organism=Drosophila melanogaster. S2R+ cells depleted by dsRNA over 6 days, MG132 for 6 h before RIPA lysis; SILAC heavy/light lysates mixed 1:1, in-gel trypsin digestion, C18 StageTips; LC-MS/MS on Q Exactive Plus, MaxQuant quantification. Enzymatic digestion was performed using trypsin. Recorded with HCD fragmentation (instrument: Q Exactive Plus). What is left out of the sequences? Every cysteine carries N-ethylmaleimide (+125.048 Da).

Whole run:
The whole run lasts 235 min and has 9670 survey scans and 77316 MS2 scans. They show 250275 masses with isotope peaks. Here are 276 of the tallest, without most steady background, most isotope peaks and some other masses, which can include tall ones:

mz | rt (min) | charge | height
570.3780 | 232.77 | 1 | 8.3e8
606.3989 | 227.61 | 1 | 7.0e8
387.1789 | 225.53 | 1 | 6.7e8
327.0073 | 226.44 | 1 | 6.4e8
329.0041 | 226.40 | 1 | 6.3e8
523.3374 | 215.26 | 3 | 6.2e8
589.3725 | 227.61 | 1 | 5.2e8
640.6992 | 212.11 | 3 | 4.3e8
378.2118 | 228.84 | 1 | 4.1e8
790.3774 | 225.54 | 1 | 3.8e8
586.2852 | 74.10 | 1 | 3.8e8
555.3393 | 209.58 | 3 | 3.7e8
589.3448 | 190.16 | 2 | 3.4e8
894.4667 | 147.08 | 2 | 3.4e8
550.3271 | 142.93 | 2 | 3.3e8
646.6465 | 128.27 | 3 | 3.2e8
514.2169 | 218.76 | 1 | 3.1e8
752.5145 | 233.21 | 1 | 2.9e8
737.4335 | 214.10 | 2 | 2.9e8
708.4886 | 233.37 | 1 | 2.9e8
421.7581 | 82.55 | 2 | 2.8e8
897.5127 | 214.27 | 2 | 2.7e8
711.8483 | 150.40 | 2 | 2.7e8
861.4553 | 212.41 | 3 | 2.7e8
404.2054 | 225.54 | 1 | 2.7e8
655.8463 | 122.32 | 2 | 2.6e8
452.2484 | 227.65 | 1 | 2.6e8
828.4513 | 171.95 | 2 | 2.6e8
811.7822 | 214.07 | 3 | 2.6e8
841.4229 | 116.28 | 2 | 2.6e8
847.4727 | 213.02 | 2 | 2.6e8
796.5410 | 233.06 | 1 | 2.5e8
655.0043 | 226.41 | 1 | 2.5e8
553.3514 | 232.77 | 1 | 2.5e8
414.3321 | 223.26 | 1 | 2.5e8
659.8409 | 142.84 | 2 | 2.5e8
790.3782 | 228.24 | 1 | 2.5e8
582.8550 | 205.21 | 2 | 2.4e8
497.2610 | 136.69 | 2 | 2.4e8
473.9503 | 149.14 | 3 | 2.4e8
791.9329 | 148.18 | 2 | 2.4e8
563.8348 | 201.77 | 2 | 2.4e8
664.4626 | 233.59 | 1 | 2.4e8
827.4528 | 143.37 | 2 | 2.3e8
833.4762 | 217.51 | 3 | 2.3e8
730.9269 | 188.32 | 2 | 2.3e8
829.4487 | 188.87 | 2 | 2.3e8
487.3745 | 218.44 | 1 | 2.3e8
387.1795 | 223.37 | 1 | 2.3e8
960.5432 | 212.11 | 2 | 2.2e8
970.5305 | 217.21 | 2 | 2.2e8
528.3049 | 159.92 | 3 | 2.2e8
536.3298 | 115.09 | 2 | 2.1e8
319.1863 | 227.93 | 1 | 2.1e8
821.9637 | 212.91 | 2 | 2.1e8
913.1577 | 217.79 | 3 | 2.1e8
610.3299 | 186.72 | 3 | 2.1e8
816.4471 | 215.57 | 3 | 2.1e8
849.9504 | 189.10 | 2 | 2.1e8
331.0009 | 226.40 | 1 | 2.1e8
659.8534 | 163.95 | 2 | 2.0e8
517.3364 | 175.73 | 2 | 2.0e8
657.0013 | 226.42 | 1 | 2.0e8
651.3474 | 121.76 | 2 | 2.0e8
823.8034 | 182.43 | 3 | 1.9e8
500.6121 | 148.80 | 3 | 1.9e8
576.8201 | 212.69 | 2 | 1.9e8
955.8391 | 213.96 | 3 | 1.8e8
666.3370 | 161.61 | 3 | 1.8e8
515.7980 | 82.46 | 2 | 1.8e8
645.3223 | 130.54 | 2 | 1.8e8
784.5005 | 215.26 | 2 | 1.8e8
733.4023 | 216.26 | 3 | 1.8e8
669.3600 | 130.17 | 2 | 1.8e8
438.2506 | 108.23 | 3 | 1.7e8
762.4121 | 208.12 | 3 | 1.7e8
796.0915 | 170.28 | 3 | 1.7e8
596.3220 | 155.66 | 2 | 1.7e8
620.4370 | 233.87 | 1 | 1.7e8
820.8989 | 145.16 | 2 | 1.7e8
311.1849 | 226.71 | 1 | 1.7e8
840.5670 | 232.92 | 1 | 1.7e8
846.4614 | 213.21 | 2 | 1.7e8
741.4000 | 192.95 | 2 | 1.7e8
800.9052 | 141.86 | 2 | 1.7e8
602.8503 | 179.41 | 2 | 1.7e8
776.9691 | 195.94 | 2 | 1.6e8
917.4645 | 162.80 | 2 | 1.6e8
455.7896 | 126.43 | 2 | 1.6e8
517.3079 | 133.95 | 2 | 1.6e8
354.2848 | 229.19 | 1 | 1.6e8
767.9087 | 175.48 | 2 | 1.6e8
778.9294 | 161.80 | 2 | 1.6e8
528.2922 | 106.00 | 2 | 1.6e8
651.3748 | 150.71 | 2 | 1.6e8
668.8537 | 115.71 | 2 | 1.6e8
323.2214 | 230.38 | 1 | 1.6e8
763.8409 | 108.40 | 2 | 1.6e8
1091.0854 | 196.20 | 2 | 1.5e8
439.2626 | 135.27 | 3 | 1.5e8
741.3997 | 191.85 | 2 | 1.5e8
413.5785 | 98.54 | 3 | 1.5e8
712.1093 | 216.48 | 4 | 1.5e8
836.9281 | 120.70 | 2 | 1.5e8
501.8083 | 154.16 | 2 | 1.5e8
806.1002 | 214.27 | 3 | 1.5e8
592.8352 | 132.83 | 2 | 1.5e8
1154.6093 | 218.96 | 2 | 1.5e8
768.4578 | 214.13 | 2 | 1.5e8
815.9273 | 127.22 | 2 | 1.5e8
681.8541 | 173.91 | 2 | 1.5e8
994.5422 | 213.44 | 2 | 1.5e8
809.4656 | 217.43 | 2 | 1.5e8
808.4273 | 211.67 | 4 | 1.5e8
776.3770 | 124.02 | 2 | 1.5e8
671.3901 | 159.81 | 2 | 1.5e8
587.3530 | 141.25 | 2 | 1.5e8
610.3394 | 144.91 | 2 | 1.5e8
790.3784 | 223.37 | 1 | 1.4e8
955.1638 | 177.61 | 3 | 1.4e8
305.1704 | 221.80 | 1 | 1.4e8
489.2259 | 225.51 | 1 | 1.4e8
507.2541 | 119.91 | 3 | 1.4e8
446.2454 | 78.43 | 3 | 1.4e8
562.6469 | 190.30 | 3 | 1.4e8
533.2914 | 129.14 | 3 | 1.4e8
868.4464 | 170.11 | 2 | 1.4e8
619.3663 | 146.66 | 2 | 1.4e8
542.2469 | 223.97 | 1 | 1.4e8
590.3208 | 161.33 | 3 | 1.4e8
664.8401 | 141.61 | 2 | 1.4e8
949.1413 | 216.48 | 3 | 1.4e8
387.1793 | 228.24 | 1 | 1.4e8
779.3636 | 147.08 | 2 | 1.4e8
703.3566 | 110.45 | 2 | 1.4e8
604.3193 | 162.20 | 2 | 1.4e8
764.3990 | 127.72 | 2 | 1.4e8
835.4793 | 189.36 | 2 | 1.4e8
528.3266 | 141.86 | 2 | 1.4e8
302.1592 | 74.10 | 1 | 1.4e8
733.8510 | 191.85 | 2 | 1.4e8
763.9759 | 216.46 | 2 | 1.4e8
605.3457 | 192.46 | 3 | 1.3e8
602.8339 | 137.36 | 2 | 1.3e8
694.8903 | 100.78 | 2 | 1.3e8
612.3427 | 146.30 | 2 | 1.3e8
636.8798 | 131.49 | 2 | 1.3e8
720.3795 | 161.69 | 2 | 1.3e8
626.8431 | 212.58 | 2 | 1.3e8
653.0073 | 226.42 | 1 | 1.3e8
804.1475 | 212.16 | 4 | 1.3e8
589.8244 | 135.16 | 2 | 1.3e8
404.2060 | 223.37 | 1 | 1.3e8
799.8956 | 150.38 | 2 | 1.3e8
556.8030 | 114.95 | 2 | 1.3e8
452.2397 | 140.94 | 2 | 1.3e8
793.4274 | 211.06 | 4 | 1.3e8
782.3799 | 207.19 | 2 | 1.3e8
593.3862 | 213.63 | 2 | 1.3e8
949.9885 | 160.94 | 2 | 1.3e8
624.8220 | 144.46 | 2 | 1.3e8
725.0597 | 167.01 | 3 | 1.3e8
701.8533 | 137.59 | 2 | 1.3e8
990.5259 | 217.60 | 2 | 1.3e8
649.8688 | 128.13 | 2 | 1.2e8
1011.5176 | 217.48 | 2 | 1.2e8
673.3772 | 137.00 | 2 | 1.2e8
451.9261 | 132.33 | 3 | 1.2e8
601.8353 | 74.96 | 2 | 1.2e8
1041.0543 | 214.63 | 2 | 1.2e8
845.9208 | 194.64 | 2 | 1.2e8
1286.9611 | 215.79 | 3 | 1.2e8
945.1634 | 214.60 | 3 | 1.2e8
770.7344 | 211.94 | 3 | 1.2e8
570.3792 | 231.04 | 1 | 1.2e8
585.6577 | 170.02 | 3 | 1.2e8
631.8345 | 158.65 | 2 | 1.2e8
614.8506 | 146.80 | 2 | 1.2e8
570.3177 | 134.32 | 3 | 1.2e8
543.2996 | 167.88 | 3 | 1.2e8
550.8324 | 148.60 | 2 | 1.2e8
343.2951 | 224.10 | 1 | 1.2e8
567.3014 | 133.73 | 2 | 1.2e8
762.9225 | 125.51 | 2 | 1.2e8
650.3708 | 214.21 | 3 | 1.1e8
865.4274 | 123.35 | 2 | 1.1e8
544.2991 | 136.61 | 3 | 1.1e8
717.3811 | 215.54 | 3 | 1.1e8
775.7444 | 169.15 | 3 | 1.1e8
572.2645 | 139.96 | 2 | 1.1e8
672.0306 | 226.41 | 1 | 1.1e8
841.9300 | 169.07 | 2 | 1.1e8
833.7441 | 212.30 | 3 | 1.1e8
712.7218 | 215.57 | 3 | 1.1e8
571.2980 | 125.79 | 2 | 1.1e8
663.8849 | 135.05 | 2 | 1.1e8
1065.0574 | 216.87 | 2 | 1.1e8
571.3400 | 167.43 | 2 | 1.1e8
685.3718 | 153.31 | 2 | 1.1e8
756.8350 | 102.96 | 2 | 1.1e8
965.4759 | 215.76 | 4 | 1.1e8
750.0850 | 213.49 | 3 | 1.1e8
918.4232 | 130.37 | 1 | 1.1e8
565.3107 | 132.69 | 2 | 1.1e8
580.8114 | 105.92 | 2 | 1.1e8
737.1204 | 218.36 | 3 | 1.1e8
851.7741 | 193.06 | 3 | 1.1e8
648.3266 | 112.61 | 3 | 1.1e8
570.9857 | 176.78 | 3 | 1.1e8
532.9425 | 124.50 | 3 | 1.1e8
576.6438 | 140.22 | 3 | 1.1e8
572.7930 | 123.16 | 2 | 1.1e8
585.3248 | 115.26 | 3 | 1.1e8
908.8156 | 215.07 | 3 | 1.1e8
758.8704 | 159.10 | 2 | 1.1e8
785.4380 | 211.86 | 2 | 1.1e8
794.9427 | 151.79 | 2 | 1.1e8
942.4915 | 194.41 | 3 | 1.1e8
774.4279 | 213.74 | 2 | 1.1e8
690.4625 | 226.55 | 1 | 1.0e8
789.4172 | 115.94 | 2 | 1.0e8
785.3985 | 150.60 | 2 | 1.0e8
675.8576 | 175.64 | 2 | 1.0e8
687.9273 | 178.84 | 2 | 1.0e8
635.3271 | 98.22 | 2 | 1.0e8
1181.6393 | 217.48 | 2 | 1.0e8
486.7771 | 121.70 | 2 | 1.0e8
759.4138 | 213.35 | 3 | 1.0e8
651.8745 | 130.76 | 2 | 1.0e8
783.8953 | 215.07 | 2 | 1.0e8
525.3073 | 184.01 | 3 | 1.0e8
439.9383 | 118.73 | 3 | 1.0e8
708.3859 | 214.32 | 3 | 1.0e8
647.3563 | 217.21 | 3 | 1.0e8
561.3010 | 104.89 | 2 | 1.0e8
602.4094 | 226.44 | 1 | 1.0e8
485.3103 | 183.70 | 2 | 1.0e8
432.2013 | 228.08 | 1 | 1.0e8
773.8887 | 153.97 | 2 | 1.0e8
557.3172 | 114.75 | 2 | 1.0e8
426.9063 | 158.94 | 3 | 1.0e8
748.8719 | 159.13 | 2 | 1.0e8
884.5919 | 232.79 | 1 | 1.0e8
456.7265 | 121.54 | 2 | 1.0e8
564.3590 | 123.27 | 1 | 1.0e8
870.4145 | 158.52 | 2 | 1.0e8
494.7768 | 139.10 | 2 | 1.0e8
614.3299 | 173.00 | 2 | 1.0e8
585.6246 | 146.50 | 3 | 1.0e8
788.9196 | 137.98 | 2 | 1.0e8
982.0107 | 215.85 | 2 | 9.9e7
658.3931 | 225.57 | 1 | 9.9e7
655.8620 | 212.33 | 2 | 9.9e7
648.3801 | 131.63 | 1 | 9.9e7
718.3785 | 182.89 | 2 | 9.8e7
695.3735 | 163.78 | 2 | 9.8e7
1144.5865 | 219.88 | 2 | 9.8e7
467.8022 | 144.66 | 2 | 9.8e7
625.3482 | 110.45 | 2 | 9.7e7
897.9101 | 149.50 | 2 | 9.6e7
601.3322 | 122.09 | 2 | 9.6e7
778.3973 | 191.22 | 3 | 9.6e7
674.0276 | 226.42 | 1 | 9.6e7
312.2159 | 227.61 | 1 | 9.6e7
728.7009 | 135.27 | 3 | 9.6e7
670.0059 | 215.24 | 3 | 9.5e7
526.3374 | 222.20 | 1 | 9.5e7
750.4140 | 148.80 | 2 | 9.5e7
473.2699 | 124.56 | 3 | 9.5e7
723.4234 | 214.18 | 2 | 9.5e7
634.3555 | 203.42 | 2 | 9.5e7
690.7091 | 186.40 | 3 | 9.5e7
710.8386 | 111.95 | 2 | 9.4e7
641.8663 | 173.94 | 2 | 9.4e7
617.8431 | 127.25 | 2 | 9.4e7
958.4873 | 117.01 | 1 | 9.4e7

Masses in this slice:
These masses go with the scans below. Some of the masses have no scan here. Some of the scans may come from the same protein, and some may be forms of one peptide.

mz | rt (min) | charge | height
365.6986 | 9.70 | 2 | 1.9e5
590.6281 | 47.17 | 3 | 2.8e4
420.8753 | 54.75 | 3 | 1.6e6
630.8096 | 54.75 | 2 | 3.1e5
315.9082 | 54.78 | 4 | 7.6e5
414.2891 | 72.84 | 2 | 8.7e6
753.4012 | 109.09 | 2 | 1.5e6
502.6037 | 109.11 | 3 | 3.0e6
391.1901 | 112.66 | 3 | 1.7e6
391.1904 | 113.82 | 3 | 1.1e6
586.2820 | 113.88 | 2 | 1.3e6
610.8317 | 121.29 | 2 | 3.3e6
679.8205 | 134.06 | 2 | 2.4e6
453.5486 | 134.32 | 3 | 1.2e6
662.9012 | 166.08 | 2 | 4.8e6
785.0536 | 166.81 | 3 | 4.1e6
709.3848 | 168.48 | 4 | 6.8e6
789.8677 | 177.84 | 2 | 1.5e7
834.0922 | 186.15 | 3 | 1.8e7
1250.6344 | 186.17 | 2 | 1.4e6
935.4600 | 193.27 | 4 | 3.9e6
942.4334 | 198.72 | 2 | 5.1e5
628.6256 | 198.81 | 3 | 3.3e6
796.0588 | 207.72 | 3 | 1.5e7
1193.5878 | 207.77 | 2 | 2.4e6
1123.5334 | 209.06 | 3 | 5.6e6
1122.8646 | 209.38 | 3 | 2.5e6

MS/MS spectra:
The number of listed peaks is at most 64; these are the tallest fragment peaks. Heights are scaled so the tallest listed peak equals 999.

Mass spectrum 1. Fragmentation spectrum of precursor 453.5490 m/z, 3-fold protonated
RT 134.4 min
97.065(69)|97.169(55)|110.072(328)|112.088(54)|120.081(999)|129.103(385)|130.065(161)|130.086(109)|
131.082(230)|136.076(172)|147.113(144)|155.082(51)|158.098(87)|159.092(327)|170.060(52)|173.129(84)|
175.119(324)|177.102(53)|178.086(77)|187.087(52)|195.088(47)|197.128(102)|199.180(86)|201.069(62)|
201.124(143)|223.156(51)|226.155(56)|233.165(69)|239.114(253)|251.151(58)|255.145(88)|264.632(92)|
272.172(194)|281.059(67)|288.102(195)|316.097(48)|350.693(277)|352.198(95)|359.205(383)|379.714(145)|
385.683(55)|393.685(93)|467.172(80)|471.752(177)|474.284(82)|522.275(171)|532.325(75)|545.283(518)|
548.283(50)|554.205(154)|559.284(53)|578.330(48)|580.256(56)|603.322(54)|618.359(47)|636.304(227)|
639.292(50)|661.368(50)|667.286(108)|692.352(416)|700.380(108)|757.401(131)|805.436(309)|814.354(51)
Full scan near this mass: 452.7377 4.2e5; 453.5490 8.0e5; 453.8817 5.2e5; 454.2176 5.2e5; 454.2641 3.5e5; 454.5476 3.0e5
Interpreted peaks:
175.119  y1
272.172  y2
359.205  y3
545.283  y4
692.352  y5
805.436  y6
471.752  y7^2
522.275  y8^2
636.304  y9^2
316.097  b2
554.205  b4
667.286  b5
814.354  b6
255.145  y2-NH3
264.632  y4-NH3^2
288.102  a2
639.292  a5
223.156  internal-HL-CO
239.114  internal-TH
251.151  internal-HL
352.198  internal-THL
467.172  internal-CTH
580.256  internal-CTHL
110.072  imm(H)
112.088  imm(R-NH3)
120.081  imm(F)
159.092  imm(W)
Leading candidate: SCTHLFWSPR (99%)
Protein: Eukaryotic translation initiation factor 3 subunit B (eIF3b, Q0E940)
Probably co-isolated: FGPEWLR, 2+, precursor 452.74. Ions: y3 474.284, y4 603.322, y5 700.380, y6 757.401

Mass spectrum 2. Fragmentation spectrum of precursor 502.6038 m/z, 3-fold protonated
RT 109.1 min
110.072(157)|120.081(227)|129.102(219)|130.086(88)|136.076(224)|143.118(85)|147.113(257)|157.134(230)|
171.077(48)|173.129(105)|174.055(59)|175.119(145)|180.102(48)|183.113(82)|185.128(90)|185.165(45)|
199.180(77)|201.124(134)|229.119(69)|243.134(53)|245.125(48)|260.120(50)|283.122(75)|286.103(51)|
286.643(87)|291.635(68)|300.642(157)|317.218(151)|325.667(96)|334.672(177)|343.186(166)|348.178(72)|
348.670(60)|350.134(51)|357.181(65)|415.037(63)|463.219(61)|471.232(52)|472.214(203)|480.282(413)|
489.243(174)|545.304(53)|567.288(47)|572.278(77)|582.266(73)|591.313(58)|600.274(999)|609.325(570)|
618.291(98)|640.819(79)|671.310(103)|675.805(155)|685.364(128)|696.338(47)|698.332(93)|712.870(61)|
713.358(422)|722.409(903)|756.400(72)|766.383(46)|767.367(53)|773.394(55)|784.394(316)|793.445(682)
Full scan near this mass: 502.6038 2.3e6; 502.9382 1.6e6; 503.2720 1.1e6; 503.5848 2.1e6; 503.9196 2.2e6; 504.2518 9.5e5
Interpreted peaks:
147.113  y1
317.218  y3
480.282  y4
609.325  y5
722.409  y6
793.445  y7
472.214  b4
600.274  b5
300.642  b5^2
713.358  b6
357.181  b6^2
784.394  b7
129.102  y1-H2O
130.086  y1-NH3
591.313  y5-H2O
582.266  b5-H2O
291.635  b5-H2O^2
696.338  b6-NH3
348.178  b6-H2O^2
348.670  b6-NH3^2
766.383  b7-H2O
767.367  b7-NH3
572.278  a5
685.364  a6
756.400  a7
157.134  internal-LA-CO
185.128  internal-LA
243.134  internal-IE
350.134  internal-EYG
463.219  internal-IEYG
471.232  internal-RGEQ
136.076  imm(Y)
Leading candidate: ERGEQLAIEYGIK (99%)
Protein: LD44762p (Rab8, O18338)

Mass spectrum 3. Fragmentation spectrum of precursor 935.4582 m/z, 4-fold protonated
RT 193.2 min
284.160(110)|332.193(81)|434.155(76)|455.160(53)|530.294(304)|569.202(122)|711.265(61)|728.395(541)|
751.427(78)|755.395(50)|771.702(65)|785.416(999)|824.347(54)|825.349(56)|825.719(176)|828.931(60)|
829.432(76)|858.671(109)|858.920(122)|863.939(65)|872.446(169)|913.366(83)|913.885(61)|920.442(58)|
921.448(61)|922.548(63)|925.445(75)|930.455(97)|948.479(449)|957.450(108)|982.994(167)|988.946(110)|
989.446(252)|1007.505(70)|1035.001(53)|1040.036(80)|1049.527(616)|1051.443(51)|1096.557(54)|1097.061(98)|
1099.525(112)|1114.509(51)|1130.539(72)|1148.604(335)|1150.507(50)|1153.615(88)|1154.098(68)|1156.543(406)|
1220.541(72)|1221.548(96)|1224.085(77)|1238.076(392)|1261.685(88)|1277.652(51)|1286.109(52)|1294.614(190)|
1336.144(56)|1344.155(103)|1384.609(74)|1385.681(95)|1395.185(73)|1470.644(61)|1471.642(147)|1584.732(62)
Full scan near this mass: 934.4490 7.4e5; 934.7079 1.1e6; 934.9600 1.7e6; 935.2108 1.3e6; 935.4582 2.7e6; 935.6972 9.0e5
Interpreted peaks:
332.193  y3
530.294  y5
728.395  y7
785.416  y8
948.479  y9
1049.527  y10
1148.604  y11
1261.685  y12
751.427  b6
755.395  b13^2
828.931  b14^2
872.446  b15^2
1035.001  b17^2
1099.525  b18^2
1156.543  b19^2
1238.076  b20^2
825.719  b20^3
1294.614  b21^2
1344.155  b22^2
863.939  b15-NH3^2
1286.109  b21-NH3^2
1385.681  b23-H2O^2
930.455  precursor-NH3^4
455.160  internal-PCE
569.202  internal-PCEN
829.432  b14^2 iso1
Leading candidate: IQKFPHPGTQFVEFSPCENYLVTYGPTPTGQK picked at isotope +3 (90%)
Protein: Eukaryotic translation initiation factor 3 subunit B (eIF3b, Q0E940)

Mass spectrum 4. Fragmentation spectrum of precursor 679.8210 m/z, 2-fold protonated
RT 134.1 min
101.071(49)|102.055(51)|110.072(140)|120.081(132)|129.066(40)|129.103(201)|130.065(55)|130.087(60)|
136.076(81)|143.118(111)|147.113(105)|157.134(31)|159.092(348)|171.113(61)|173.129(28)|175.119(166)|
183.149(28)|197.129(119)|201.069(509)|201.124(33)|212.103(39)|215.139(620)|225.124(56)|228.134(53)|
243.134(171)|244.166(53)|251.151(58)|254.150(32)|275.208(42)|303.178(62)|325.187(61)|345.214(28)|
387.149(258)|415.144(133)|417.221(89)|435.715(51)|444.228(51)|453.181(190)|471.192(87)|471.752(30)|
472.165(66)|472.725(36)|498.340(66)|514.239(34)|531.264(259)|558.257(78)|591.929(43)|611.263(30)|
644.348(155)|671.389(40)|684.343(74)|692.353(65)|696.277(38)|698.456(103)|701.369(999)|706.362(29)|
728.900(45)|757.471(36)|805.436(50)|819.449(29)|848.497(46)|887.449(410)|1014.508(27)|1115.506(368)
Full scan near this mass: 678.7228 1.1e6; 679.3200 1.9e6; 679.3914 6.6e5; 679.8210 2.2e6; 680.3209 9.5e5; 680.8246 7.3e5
Interpreted peaks:
175.119  y1
303.178  y2
417.221  y3
531.264  y4
644.348  y5
701.369  y6
887.449  y7
444.228  y7^2
1115.506  y8
558.257  y8^2
243.134  b2
471.192  b3
514.239  y4-NH3
684.343  y6-NH3
435.715  y7-NH3^2
225.124  b2-H2O
453.181  b3-H2O
696.277  b5-H2O
102.055  a1
215.139  a2
143.118  internal-GL-CO
171.113  internal-GL
228.134  internal-LN
387.149  internal-CW-CO
415.144  internal-CW
472.165  internal-CWG
101.071  imm(Q)
159.092  imm(W)
Leading candidate: EICWGLNNQR picked at isotope +1 (90%)

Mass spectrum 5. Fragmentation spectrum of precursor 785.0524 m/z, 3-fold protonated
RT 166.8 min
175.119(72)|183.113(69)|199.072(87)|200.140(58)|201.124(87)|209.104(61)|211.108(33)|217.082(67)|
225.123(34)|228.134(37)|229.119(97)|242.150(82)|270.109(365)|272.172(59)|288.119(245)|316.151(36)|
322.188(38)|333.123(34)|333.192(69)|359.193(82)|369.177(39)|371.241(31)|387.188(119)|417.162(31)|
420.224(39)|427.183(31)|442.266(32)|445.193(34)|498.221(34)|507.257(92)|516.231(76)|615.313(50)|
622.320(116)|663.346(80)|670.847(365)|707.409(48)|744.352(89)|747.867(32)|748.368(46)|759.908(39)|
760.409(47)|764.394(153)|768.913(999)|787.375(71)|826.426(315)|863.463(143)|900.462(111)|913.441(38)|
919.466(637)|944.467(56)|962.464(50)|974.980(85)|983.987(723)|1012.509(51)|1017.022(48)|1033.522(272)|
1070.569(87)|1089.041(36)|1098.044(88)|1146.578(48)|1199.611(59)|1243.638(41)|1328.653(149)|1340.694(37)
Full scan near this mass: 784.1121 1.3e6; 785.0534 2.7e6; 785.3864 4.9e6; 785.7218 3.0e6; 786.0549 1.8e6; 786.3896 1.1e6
Interpreted peaks:
333.192  y2
420.224  y3
507.257  y4
663.346  y6
764.394  y7
863.463  y8
768.913  y14^2
826.426  y15^2
919.466  y16^2
983.987  y17^2
1033.522  y18^2
1098.044  y19^2
288.119  b3
387.188  b4
516.231  b5
759.908  y14-H2O^2
974.980  y17-H2O^2
1089.041  y19-H2O^2
270.109  b3-H2O
369.177  b4-H2O
498.221  b5-H2O
359.193  a4
183.113  internal-VT-H2O
199.072  internal-SE-H2O
201.124  internal-VT
211.108  internal-EV-H2O
217.082  internal-SE
229.119  internal-EV
316.151  internal-SEV
445.193  internal-SEVE
760.409  y14-H2O^2 iso1
Leading candidate: ASEVEWDPTGRYVVTGVSSWK (99%)
Protein: Eukaryotic translation initiation factor 3 subunit B (eIF3b, Q0E940)

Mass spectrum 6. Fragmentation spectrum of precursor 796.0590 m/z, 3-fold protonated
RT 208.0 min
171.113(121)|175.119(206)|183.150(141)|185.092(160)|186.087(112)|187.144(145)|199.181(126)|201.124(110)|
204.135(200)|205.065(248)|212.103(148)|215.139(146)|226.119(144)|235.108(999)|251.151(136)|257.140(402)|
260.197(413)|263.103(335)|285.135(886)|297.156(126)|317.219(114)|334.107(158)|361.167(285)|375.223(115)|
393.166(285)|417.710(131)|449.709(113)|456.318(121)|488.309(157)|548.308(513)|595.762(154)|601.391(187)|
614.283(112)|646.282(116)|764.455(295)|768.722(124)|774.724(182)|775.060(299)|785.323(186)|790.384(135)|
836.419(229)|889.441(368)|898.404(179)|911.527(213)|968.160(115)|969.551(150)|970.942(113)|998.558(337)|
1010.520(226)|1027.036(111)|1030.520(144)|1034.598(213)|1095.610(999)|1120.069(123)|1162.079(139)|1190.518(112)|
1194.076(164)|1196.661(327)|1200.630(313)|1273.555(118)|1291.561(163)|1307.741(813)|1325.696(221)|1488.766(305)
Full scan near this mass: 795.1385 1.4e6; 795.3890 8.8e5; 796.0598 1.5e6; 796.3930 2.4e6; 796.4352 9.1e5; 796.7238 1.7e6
Interpreted peaks:
260.197  y2
375.223  y3
488.309  y4
601.391  y5
764.455  y6
911.527  y7
998.558  y8
1095.610  y9
548.308  y9^2
1196.661  y10
1325.696  y11
1488.766  y12
1027.036  y17^2
1120.069  y19^2
205.065  b2
334.107  b3
785.323  b7
393.166  b7^2
898.404  b8
449.709  b8^2
1190.518  b10
595.762  b10^2
1291.561  b11
646.282  b11^2
1273.555  b11-H2O
774.724  precursor-CH4SO^3
790.384  precursor-NH3^3
185.092  internal-PS
201.124  internal-SI
235.108  internal-SF
251.151  internal-IH
775.060  precursor-CH4SO^3 iso1
Leading candidate: M(+15.99)GENSIHIYETPSFYLLDLK (99%)
Protein: Eukaryotic translation initiation factor 3 subunit B (eIF3b, Q0E940)

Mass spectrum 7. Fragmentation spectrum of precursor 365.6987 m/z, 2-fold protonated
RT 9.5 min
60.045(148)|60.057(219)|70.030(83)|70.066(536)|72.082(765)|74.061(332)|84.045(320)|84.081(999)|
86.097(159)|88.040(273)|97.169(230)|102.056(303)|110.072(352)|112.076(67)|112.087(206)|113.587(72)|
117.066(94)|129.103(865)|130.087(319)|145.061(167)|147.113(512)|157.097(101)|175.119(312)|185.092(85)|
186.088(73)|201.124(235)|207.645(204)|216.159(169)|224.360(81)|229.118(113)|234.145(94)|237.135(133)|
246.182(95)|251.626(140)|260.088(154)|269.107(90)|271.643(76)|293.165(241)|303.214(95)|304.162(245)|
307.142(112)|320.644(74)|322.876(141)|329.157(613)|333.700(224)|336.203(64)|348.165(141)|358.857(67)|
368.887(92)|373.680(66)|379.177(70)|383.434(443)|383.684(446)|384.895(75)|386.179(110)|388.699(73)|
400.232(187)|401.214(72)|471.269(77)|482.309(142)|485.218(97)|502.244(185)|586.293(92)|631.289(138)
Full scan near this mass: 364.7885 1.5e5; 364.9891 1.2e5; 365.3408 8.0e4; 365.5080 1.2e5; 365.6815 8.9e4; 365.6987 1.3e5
Interpreted peaks: nothing assigned
Leading candidate: no confident match

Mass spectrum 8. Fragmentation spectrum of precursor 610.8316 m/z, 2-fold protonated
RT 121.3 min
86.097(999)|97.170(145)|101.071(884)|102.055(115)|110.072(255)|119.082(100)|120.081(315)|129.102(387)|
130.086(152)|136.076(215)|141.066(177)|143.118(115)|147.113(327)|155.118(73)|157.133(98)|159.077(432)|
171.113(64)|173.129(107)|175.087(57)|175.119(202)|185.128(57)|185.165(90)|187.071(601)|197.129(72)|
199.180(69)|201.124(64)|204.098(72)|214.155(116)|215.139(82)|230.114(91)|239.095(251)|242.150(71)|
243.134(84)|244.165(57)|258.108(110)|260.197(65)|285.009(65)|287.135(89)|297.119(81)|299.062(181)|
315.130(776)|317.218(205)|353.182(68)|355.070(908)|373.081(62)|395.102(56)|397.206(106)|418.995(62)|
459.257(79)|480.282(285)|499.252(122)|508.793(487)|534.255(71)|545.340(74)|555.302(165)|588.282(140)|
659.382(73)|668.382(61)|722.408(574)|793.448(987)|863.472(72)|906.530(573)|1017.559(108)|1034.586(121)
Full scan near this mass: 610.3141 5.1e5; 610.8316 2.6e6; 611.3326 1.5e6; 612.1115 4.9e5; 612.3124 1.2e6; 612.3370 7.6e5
Against scan 2, the neutral mass is about 285.14 Da lighter. The peaks in common include that scan's y1, y3, y4, y6 and y7. Shifted by that mass: scan 2's b4 to 187.071 (b2 here), b5 to 315.130 (b3 here), b7 to 499.252 (b5 here).
Interpreted peaks:
147.113  y1
260.197  y2
317.218  y3
480.282  y4
722.408  y6
793.448  y7
906.530  y8
1034.586  y9
187.071  b2
315.130  b3
499.252  b5
129.102  y1-H2O
130.086  y1-NH3
1017.559  y9-NH3
508.793  y9-H2O^2
297.119  b3-H2O
159.077  a2
287.135  a3
143.118  internal-GI-CO
157.133  internal-LA-CO
171.113  internal-GI
185.128  internal-LA
214.155  internal-QL-CO
215.139  internal-IE-CO
230.114  internal-EQ-CO
242.150  internal-QL
243.134  internal-IE
258.108  internal-EQ
86.097  imm(L/I)
101.071  imm(Q)
102.055  imm(E)
136.076  imm(Y)
Leading candidate: GEQLAIEYGIK (99%)
Protein: LD44762p (Rab8, O18338)

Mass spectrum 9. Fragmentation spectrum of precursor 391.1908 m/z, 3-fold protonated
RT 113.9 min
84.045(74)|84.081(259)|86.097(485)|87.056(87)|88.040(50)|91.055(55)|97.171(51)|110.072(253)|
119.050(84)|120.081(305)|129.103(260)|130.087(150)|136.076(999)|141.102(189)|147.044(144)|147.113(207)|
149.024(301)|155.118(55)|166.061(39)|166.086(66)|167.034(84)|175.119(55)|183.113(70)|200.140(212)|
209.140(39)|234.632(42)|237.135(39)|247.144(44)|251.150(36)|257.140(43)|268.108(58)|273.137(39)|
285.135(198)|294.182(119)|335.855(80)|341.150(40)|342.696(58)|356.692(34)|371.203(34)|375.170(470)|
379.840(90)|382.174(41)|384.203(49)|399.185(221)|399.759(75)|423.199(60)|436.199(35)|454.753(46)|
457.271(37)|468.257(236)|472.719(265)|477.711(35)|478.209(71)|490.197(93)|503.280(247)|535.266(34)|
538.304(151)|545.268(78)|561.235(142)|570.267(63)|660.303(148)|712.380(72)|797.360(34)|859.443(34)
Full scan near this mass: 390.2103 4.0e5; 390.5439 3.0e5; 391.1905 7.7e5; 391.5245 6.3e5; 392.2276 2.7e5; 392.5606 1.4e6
Interpreted peaks:
147.113  y1
375.170  y2
490.197  y3
561.235  y4
660.303  y5
797.360  y6
399.185  y6^2
472.719  y7^2
129.103  y1-H2O
130.087  y1-NH3
87.056  a1
200.140  a2
384.203  internal-FHV
423.199  internal-HVAD
84.081  imm(K-NH3)
86.097  imm(L/I)
88.040  imm(D)
110.072  imm(H)
120.081  imm(F)
Leading candidate: NLFHVADCK (99%)
Protein: Eukaryotic translation initiation factor 3 subunit B (eIF3b, Q0E940)

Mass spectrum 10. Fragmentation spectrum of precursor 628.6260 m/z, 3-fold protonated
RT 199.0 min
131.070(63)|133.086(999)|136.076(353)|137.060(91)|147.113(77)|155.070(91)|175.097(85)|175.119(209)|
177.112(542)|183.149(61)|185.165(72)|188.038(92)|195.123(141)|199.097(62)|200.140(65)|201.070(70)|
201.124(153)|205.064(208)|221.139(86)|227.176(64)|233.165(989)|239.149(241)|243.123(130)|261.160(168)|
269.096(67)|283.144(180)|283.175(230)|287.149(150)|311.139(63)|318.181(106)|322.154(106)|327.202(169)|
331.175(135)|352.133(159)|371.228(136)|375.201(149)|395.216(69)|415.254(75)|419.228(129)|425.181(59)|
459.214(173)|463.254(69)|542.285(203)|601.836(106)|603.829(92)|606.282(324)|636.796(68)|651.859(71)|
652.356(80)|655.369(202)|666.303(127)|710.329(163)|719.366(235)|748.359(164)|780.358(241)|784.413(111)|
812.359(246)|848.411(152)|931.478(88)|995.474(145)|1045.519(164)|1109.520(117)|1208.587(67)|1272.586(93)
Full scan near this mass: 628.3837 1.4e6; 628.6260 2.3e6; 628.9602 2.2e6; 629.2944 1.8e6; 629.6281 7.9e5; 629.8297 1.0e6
Interpreted peaks:
175.119  y1
322.154  y2
459.214  y3
606.282  y4
719.366  y5
848.411  y6
995.474  y7
1109.520  y8
1272.586  y9
636.796  y9^2
710.329  y10^2
812.359  y12^2
261.160  b2
318.181  b3
395.216  y3-CH4SO
542.285  y4-CH4SO
655.369  y5-CH4SO
784.413  y6-CH4SO
931.478  y7-CH4SO
1045.519  y8-CH4SO
1208.587  y9-CH4SO
780.358  y12-CH4SO^2
233.165  a2
352.133  internal-GM(+15.99)F
425.181  internal-FYN
136.076  imm(Y)
Leading candidate: FLGM(+15.99)FYNFEIFHM(+15.99)R (99%)
Protein: Eukaryotic translation initiation factor 3 subunit B (eIF3b, Q0E940)

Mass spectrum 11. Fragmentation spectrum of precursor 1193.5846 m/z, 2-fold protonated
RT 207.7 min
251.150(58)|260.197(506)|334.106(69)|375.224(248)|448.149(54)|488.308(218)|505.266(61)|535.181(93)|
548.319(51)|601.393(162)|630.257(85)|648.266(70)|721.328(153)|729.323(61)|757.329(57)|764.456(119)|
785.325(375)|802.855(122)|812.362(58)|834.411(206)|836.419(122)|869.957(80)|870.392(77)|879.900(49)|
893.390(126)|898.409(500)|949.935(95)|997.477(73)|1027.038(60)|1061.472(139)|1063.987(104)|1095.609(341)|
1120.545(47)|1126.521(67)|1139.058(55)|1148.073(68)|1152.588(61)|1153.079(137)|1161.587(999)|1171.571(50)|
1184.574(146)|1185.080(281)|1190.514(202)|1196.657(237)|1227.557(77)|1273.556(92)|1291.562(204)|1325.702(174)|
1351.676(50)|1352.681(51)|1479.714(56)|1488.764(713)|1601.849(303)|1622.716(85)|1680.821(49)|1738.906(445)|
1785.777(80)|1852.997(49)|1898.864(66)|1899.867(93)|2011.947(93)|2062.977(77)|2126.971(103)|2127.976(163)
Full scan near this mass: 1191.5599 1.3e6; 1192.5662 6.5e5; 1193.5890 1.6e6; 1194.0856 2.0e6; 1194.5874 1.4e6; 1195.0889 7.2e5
Same neutral mass as scan 6, at another charge and at about the same time. The peaks in common include that scan's y4, y5, y6, y9, y10, y11, y12 and y17^2.
Interpreted peaks:
260.197  y2
375.224  y3
488.308  y4
601.393  y5
764.456  y6
1095.609  y9
1196.657  y10
1325.702  y11
1488.764  y12
1601.849  y13
1738.906  y14
869.957  y14^2
1027.038  y17^2
334.106  b3
448.149  b4
535.181  b5
648.266  b6
785.325  b7
898.409  b8
1061.472  b9
1190.514  b10
1291.562  b11
1622.716  b14
1785.777  b15
893.390  b15^2
1898.864  b16
949.935  b16^2
2011.947  b17
2126.971  b18
1063.987  b18^2
630.257  b6-H2O
721.328  b7-CH4SO
834.411  b8-CH4SO
1126.521  b10-CH4SO
1227.557  b11-CH4SO
1273.556  b11-H2O
729.323  b13-H2O^2
802.855  b14-H2O^2
997.477  b17-H2O^2
2062.977  b18-CH4SO
757.329  a7
1161.587  precursor-CH4SO^2
1184.574  precursor-H2O^2
1185.080  precursor-NH3^2
251.150  internal-IH
505.266  internal-YLLD
1899.867  b16 iso1
2127.976  b18 iso1
Leading candidate: M(+15.99)GENSIHIYETPSFYLLDLK (99%)
Protein: Eukaryotic translation initiation factor 3 subunit B (eIF3b, Q0E940)

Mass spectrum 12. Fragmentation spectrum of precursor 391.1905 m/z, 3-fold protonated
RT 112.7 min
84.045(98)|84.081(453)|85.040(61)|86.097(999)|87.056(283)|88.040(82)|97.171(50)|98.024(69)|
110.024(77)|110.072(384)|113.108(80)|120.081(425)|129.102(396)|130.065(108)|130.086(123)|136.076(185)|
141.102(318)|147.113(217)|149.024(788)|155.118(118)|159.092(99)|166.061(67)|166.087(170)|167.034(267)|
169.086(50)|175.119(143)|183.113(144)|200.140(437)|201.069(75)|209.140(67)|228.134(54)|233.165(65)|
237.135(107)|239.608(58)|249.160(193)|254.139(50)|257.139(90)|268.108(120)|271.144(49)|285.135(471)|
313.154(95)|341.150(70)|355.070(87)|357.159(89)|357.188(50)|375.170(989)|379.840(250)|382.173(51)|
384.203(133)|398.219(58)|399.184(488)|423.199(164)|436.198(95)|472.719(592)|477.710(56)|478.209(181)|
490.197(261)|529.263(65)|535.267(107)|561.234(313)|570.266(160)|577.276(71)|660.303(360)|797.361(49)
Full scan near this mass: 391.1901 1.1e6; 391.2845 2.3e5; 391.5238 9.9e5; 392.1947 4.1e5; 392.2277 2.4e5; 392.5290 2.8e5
Same precursor as scan 9. The peaks in common include scan 9's y1, y2, y3, y4, y5, y6, y6^2 and y7^2.
Interpreted peaks:
147.113  y1
375.170  y2
490.197  y3
561.234  y4
660.303  y5
797.361  y6
399.184  y6^2
472.719  y7^2
529.263  y8^2
228.134  b2
129.102  y1-H2O
130.086  y1-NH3
357.159  y2-H2O
87.056  a1
200.140  a2
209.140  internal-HV-CO
237.135  internal-HV
257.139  internal-FH-CO
285.135  internal-FH
384.203  internal-FHV
398.219  internal-LFH
423.199  internal-HVAD
84.081  imm(K-NH3)
86.097  imm(L/I)
88.040  imm(D)
110.072  imm(H)
120.081  imm(F)
Leading candidate: NLFHVADCK (99%)
Protein: Eukaryotic translation initiation factor 3 subunit B (eIF3b, Q0E940)

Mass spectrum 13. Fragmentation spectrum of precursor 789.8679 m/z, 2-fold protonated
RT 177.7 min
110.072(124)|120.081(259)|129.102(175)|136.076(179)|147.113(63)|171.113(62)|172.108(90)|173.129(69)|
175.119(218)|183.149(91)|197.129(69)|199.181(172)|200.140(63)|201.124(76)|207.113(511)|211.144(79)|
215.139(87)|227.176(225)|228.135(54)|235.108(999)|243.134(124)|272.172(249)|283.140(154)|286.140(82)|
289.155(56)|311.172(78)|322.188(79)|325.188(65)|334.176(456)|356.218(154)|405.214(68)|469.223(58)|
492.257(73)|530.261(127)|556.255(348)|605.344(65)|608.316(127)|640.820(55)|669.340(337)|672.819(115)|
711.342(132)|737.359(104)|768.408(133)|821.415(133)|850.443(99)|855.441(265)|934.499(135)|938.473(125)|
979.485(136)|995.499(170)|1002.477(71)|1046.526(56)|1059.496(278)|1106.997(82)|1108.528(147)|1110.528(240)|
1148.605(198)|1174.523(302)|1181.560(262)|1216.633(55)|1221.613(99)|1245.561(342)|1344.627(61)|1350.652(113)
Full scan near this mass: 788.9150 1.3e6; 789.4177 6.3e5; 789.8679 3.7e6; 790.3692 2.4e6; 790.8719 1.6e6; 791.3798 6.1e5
Interpreted peaks:
175.119  y1
322.188  y2
469.223  y3
556.255  y4
669.340  y5
768.408  y6
855.441  y7
1002.477  y8
1059.496  y9
1174.523  y10
1245.561  y11
1344.627  y12
672.819  y12^2
235.108  b2
334.176  b3
405.214  b4
492.257  y4-CH4SO
605.344  y5-CH4SO
938.473  y8-CH4SO
995.499  y9-CH4SO
1110.528  y10-CH4SO
1181.560  y11-CH4SO
640.820  y12-CH4SO^2
207.113  a2
171.113  internal-VA
173.129  internal-LS-CO
201.124  internal-LS
286.140  internal-VAD
120.081  imm(F)
Leading candidate: SFVADGM(+15.99)SVLSM(+15.99)FR (99%)
Protein: Eukaryotic translation initiation factor 3 subunit B (eIF3b, Q0E940)
Probably co-isolated: ILELEELEGNYVR, 2+, precursor 788.91. Ions: b2 227.176, b3 356.218, y5 608.316, y6 737.359, y7 850.443, y8 979.485, y9 1108.528, y10 1221.613, y11 1350.652

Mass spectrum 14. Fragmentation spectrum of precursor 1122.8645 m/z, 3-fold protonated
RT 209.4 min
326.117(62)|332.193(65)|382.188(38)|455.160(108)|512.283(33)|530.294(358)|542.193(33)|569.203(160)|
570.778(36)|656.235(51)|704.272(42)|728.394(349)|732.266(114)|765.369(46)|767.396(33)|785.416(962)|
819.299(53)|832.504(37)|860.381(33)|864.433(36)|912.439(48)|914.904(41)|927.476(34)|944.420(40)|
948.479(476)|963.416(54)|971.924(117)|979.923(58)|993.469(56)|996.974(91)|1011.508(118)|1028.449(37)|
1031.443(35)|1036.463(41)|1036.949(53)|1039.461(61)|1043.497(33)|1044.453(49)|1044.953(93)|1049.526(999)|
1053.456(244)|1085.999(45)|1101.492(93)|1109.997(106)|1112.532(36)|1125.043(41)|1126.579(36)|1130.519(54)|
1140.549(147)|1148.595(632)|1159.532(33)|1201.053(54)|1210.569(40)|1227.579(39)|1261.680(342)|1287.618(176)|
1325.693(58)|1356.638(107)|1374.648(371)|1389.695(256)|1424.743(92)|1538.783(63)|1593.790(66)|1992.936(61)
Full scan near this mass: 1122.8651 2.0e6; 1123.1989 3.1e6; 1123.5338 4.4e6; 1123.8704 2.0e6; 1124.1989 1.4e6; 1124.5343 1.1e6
Interpreted peaks:
332.193  y3
530.294  y5
728.394  y7
785.416  y8
948.479  y9
1049.526  y10
1148.595  y11
1261.680  y12
1424.743  y13
1538.783  y14
1992.936  y17
996.974  y17^2
382.188  b3
765.369  b7
912.439  b8
1011.508  b9
1140.549  b10
570.778  b10^2
1287.618  b11
1374.648  b12
914.904  b15^2
971.924  b16^2
1053.456  b17^2
1109.997  b18^2
1159.532  b19^2
512.283  y5-H2O
1356.638  b12-H2O
963.416  b16-NH3^2
1044.453  b17-H2O^2
1044.953  b17-NH3^2
1101.492  b18-NH3^2
1201.053  b20-H2O^2
326.117  internal-PC
455.160  internal-PCE
542.193  internal-SPCE
569.203  internal-PCEN
732.266  internal-PCENY
Leading candidate: FPHPGTQFVEFSPCENYLVTYGPTPTGQK (99%)
Protein: Eukaryotic translation initiation factor 3 subunit B (eIF3b, Q0E940)

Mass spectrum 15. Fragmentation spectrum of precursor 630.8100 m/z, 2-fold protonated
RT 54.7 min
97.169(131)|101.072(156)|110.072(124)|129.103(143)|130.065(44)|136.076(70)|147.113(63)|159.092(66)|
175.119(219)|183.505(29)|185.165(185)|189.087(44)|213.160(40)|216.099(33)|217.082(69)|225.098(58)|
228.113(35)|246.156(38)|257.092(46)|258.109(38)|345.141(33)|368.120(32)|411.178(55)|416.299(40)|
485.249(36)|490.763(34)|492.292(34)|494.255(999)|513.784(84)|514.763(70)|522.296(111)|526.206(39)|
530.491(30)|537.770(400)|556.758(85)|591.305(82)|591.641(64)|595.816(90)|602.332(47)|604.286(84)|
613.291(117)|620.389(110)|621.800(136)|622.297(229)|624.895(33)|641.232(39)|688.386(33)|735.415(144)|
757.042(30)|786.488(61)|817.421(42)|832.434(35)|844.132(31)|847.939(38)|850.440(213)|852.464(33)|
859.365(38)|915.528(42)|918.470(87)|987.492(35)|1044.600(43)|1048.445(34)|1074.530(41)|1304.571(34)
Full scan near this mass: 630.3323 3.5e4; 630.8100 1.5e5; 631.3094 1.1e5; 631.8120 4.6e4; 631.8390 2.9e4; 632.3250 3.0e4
Interpreted peaks:
175.119  y1
246.156  y2
492.292  y4
620.389  y5
735.415  y6
850.440  y7
987.492  y8
494.255  y8^2
1074.530  y9
537.770  y9^2
411.178  b3
526.206  b4
641.232  b5
832.434  y7-H2O
485.249  y8-H2O^2
621.800  precursor-H2O^2
622.297  precursor-NH3^2
225.098  internal-SH
368.120  internal-HDD
110.072  imm(H)
159.092  imm(W)
Leading candidate: WSHDDKFVAR (99%)
Protein: Eukaryotic translation initiation factor 3 subunit B (eIF3b, Q0E940)

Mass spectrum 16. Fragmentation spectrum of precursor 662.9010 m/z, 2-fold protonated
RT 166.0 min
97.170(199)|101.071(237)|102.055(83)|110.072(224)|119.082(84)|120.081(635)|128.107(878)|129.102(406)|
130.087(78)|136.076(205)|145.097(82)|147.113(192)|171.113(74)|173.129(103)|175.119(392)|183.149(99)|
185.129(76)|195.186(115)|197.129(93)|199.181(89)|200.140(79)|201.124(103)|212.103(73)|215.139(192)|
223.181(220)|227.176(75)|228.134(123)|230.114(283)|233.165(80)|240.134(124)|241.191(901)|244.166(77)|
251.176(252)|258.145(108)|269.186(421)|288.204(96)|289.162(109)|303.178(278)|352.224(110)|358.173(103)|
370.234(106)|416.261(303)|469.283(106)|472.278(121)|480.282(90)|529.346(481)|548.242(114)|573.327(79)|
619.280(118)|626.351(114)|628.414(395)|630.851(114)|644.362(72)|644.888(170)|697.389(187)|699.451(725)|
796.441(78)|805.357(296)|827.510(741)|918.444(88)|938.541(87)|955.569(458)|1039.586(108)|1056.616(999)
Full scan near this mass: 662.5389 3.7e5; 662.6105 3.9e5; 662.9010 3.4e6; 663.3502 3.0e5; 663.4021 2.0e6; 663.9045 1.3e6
Interpreted peaks:
175.119  y1
303.178  y2
416.261  y3
529.346  y4
101.071  imm(Q)
Leading candidate: KPDLLLDIIQR picked at isotope +1 (60%)

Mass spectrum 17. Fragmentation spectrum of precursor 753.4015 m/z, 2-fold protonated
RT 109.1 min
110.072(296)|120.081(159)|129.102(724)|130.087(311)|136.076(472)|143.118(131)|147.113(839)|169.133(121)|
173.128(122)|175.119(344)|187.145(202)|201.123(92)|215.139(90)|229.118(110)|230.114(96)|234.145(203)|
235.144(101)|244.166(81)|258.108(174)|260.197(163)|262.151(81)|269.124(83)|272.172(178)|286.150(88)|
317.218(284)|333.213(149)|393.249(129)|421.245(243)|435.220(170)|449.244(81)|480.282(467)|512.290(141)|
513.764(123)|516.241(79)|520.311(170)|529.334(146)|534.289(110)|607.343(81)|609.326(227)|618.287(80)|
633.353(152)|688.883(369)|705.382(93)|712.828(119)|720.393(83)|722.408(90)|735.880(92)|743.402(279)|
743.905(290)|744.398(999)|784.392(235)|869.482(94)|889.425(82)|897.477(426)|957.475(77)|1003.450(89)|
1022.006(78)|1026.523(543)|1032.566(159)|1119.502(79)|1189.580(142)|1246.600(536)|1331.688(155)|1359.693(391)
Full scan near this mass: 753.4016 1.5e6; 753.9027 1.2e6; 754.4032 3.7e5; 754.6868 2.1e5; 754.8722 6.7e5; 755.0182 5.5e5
Same neutral mass as scan 2, in a different charge state and at about the same time. Recurring here: that scan's b7, y1, y3, y4, y5 and y6.
Interpreted peaks:
147.113  y1
260.197  y2
317.218  y3
480.282  y4
609.326  y5
722.408  y6
688.883  y12^2
286.150  b2
784.392  b7
897.477  b8
449.244  b8^2
1026.523  b9
513.764  b9^2
1189.580  b10
1246.600  b11
1359.693  b12
129.102  y1-H2O
130.087  y1-NH3
705.382  y6-NH3
269.124  b2-NH3
869.482  a8
1331.688  a12
744.398  precursor-H2O^2
230.114  internal-EQ-CO
258.108  internal-EQ
136.076  imm(Y)
Leading candidate: ERGEQLAIEYGIK (99%)
Protein: LD44762p (Rab8, O18338)

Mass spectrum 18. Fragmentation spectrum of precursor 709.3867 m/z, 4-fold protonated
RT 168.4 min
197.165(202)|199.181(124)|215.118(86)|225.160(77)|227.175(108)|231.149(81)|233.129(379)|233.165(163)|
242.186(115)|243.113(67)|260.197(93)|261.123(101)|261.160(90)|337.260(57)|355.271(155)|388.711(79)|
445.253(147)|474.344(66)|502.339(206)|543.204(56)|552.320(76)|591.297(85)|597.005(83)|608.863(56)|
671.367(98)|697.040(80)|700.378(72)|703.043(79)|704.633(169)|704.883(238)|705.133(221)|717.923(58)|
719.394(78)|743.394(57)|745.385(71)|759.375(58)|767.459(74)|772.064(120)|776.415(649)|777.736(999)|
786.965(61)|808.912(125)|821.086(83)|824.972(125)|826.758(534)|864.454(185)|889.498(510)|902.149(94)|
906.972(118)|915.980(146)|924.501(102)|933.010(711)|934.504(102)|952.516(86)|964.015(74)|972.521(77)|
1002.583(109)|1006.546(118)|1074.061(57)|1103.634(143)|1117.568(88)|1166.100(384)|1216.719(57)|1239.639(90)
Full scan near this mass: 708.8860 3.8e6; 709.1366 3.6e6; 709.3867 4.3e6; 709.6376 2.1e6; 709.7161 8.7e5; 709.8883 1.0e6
Interpreted peaks: nothing assigned
Leading candidate: none found

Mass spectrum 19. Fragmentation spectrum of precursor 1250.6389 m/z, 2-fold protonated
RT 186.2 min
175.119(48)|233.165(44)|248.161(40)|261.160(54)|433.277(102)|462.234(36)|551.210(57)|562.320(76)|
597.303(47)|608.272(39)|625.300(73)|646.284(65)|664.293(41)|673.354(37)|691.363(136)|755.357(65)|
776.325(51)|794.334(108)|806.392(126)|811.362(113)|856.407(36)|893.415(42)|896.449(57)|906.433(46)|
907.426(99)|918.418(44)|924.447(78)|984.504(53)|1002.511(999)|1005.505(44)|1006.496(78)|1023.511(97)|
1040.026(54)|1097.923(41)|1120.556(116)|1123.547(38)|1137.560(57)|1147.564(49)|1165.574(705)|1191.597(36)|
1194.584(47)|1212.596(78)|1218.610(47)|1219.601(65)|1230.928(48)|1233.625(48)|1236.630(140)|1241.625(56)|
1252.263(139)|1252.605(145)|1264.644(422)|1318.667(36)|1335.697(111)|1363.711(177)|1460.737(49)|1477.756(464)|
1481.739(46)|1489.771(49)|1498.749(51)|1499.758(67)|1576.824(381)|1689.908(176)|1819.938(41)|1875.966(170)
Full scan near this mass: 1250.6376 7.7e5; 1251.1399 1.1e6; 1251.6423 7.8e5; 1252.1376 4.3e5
Interpreted peaks:
248.161  y2
433.277  y4
562.320  y5
691.363  y6
806.392  y7
1002.511  y9
1165.574  y10
1264.644  y11
1363.711  y12
1477.756  y13
1576.824  y14
1689.908  y15
1875.966  y17
1120.556  y20^2
261.160  b2
462.234  b4
625.300  b5
811.362  b7
924.447  b8
1023.511  b9
1137.560  b10
1236.630  b11
1335.697  b12
1498.749  b13
673.354  y6-H2O
984.504  y9-H2O
1147.564  y10-H2O
1460.737  y13-NH3
608.272  b5-NH3
794.334  b7-NH3
906.433  b8-H2O
907.426  b8-NH3
1005.505  b9-H2O
1006.496  b9-NH3
1218.610  b11-H2O
1219.601  b11-NH3
1318.667  b12-NH3
1481.739  b13-NH3
233.165  a2
597.303  a5
896.449  a8
1241.625  precursor-H2O^2
1499.758  b13 iso1
Leading candidate: LFSNYGEIVNVVYPVDEEGKTK (99%)
Protein: Eukaryotic translation initiation factor 3 subunit B (eIF3b, Q0E940)

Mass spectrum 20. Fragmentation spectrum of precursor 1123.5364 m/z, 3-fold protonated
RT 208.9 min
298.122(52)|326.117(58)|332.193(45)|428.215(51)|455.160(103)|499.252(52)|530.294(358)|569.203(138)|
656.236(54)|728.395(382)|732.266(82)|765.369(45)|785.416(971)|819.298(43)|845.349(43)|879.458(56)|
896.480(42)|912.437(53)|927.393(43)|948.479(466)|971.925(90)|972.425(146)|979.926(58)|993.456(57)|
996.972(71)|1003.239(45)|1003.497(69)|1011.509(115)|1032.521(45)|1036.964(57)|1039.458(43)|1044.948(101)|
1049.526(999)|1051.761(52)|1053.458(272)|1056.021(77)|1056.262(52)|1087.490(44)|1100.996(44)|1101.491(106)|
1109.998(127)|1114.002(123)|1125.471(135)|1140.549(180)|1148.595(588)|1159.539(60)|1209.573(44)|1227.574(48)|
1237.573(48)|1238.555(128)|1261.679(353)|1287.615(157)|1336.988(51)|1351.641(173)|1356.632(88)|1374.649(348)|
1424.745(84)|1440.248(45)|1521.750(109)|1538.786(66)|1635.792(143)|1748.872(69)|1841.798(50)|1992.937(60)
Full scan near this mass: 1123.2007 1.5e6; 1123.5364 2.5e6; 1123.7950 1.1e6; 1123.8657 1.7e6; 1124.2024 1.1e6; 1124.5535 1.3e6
Interpreted peaks:
332.193  y3
530.294  y5
728.395  y7
785.416  y8
948.479  y9
1049.526  y10
1148.595  y11
1261.679  y12
1424.745  y13
1538.786  y14
1992.937  y17
996.972  y17^2
765.369  b7
912.437  b8
1011.509  b9
1140.549  b10
1287.615  b11
1374.649  b12
971.925  b16^2
1053.458  b17^2
1109.998  b18^2
1159.539  b19^2
1521.750  y14-NH3
1356.632  b12-H2O
1044.948  b17-NH3^2
1100.996  b18-H2O^2
1101.491  b18-NH3^2
298.122  internal-PC-CO
326.117  internal-PC
455.160  internal-PCE
569.203  internal-PCEN
732.266  internal-PCENY
845.349  internal-PCENYL
972.425  b16^2 iso1
Leading candidate: FPHPGTQFVEFSPCENYLVTYGPTPTGQK picked at isotope +2 (99%)
Protein: Eukaryotic translation initiation factor 3 subunit B (eIF3b, Q0E940)

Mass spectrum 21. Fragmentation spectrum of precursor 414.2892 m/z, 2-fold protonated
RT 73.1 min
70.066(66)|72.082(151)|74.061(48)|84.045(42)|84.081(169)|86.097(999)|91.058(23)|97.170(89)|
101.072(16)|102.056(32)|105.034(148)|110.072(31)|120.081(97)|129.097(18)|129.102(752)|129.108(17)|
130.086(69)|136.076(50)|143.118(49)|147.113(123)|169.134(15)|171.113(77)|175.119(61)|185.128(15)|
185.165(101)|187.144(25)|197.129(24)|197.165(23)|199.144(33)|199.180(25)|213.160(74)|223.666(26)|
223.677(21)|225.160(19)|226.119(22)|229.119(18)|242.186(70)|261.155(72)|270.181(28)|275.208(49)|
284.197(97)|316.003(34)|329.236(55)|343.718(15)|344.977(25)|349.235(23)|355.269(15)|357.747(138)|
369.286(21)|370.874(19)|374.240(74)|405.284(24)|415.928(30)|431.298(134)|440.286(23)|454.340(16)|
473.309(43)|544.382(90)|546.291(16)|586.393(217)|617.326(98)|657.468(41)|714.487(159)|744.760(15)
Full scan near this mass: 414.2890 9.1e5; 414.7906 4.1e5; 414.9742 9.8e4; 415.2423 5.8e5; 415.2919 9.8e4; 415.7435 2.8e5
Interpreted peaks:
147.113  y1
261.155  y2
374.240  y3
473.309  y4
586.393  y5
714.487  y6
357.747  y6^2
242.186  b2
355.269  b3
454.340  b4
129.102  y1-H2O
130.086  y1-NH3
349.235  y6-NH3^2
225.160  b2-NH3
275.208  b5-H2O^2
405.284  precursor-H2O^2
185.165  internal-LV-CO
213.160  internal-LV
440.286  internal-LVIN
72.082  imm(V)
84.081  imm(K-NH3)
86.097  imm(L/I)
Leading candidate: LKLVINK (90%)
Protein: Eukaryotic translation initiation factor 3 subunit B (eIF3b, Q0E940)
Probably co-isolated: LGLIGVKK, 2+, precursor 414.29. Ions: b2 171.113, b3 284.197, y4 431.298, y5 544.382, y6 657.468

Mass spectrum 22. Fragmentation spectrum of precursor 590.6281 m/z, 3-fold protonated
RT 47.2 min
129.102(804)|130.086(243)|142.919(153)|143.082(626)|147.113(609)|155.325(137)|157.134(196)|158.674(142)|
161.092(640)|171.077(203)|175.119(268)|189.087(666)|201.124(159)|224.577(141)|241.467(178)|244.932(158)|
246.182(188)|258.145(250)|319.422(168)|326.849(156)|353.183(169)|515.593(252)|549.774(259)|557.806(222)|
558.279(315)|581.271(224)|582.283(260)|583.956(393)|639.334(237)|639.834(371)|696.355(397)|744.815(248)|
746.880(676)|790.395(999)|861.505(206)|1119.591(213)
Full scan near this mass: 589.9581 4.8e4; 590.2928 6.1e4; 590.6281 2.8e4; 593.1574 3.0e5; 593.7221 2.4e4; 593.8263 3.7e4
Interpreted peaks: nothing assigned
Leading candidate: unknown

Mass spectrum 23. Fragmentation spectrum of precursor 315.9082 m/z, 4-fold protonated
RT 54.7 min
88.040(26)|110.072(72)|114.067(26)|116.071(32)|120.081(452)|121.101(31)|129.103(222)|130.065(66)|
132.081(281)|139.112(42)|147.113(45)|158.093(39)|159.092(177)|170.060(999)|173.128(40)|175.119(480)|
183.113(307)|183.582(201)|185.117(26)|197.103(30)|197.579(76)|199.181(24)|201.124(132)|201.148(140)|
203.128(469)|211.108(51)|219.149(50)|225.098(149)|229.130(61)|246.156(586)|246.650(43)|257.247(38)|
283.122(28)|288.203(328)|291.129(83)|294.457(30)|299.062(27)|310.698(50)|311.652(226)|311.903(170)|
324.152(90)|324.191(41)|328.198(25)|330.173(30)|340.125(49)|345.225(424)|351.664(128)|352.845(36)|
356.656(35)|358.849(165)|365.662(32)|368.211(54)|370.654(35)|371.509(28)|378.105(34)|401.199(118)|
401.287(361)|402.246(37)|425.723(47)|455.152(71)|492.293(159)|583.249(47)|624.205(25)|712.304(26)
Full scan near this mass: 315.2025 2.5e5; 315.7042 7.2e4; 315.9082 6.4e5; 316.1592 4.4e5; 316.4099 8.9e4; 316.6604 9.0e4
The same neutral mass as scan 15, in a different charge state and at about the same time. Recurring here: scan 15's y1, y2 and y4.
Interpreted peaks:
175.119  y1
246.156  y2
345.225  y3
492.293  y4
246.650  y4^2
310.698  y5^2
368.211  y6^2
425.723  y7^2
358.849  y9^3
158.093  y1-NH3
229.130  y2-NH3
328.198  y3-NH3
311.652  precursor-NH3^4
340.125  internal-SHD
455.152  internal-SHDD
88.040  imm(D)
110.072  imm(H)
120.081  imm(F)
159.092  imm(W)
311.903  precursor-NH3^4 iso1
Leading candidate: WSHDDKFVAR (99%)
Protein: Eukaryotic translation initiation factor 3 subunit B (eIF3b, Q0E940)

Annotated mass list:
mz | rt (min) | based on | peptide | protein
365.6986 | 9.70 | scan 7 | unlabelled | -
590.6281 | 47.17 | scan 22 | unlabelled | -
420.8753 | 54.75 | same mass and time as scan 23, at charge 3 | WSHDDKFVAR | eIF3b
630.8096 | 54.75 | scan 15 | WSHDDKFVAR | eIF3b
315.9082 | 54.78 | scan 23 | WSHDDKFVAR | eIF3b
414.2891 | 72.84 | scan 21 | LKLVINK | eIF3b
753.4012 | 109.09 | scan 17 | ERGEQLAIEYGIK | Rab8
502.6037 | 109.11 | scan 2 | ERGEQLAIEYGIK | Rab8
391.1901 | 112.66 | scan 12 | NLFHVADCK | eIF3b
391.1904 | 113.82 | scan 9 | NLFHVADCK | eIF3b
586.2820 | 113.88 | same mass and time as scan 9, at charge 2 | NLFHVADCK | eIF3b
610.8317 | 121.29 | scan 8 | GEQLAIEYGIK | Rab8
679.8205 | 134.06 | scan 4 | EICWGLNNQR picked at isotope +1 | -
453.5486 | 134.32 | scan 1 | SCTHLFWSPR | eIF3b
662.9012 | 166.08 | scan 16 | KPDLLLDIIQR picked at isotope +1 (uncertain) | -
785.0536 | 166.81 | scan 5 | ASEVEWDPTGRYVVTGVSSWK | eIF3b
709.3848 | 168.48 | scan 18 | unlabelled | -
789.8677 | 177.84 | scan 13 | SFVADGM(+15.99)SVLSM(+15.99)FR | eIF3b
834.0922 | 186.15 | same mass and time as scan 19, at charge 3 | LFSNYGEIVNVVYPVDEEGKTK | eIF3b
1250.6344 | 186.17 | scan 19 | LFSNYGEIVNVVYPVDEEGKTK | eIF3b
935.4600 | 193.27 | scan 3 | IQKFPHPGTQFVEFSPCENYLVTYGPTPTGQK picked at isotope +3 | eIF3b
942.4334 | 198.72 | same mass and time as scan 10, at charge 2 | FLGM(+15.99)FYNFEIFHM(+15.99)R | eIF3b
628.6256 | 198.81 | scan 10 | FLGM(+15.99)FYNFEIFHM(+15.99)R | eIF3b
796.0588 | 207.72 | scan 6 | M(+15.99)GENSIHIYETPSFYLLDLK | eIF3b
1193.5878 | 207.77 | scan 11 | M(+15.99)GENSIHIYETPSFYLLDLK | eIF3b
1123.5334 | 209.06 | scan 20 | FPHPGTQFVEFSPCENYLVTYGPTPTGQK picked at isotope +2 | eIF3b
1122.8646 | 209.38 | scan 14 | FPHPGTQFVEFSPCENYLVTYGPTPTGQK | eIF3b

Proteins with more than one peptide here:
- Scans 1, 3, 5, 6, 9, 10, 11, 12, 13, 14, 15, 19, 20, 21 and 23: 11 peptides of Eukaryotic translation initiation factor 3 subunit B (eIF3b, Q0E940). These scans cover residues 75-103, 244-275, 289-332, 380-388, 419-432, 492-501 and 535-555 of its 690 residues.
- Scans 2, 8 and 17: 2 peptides of LD44762p (Rab8, O18338). These scans cover residues 134-146 of its 207 residues.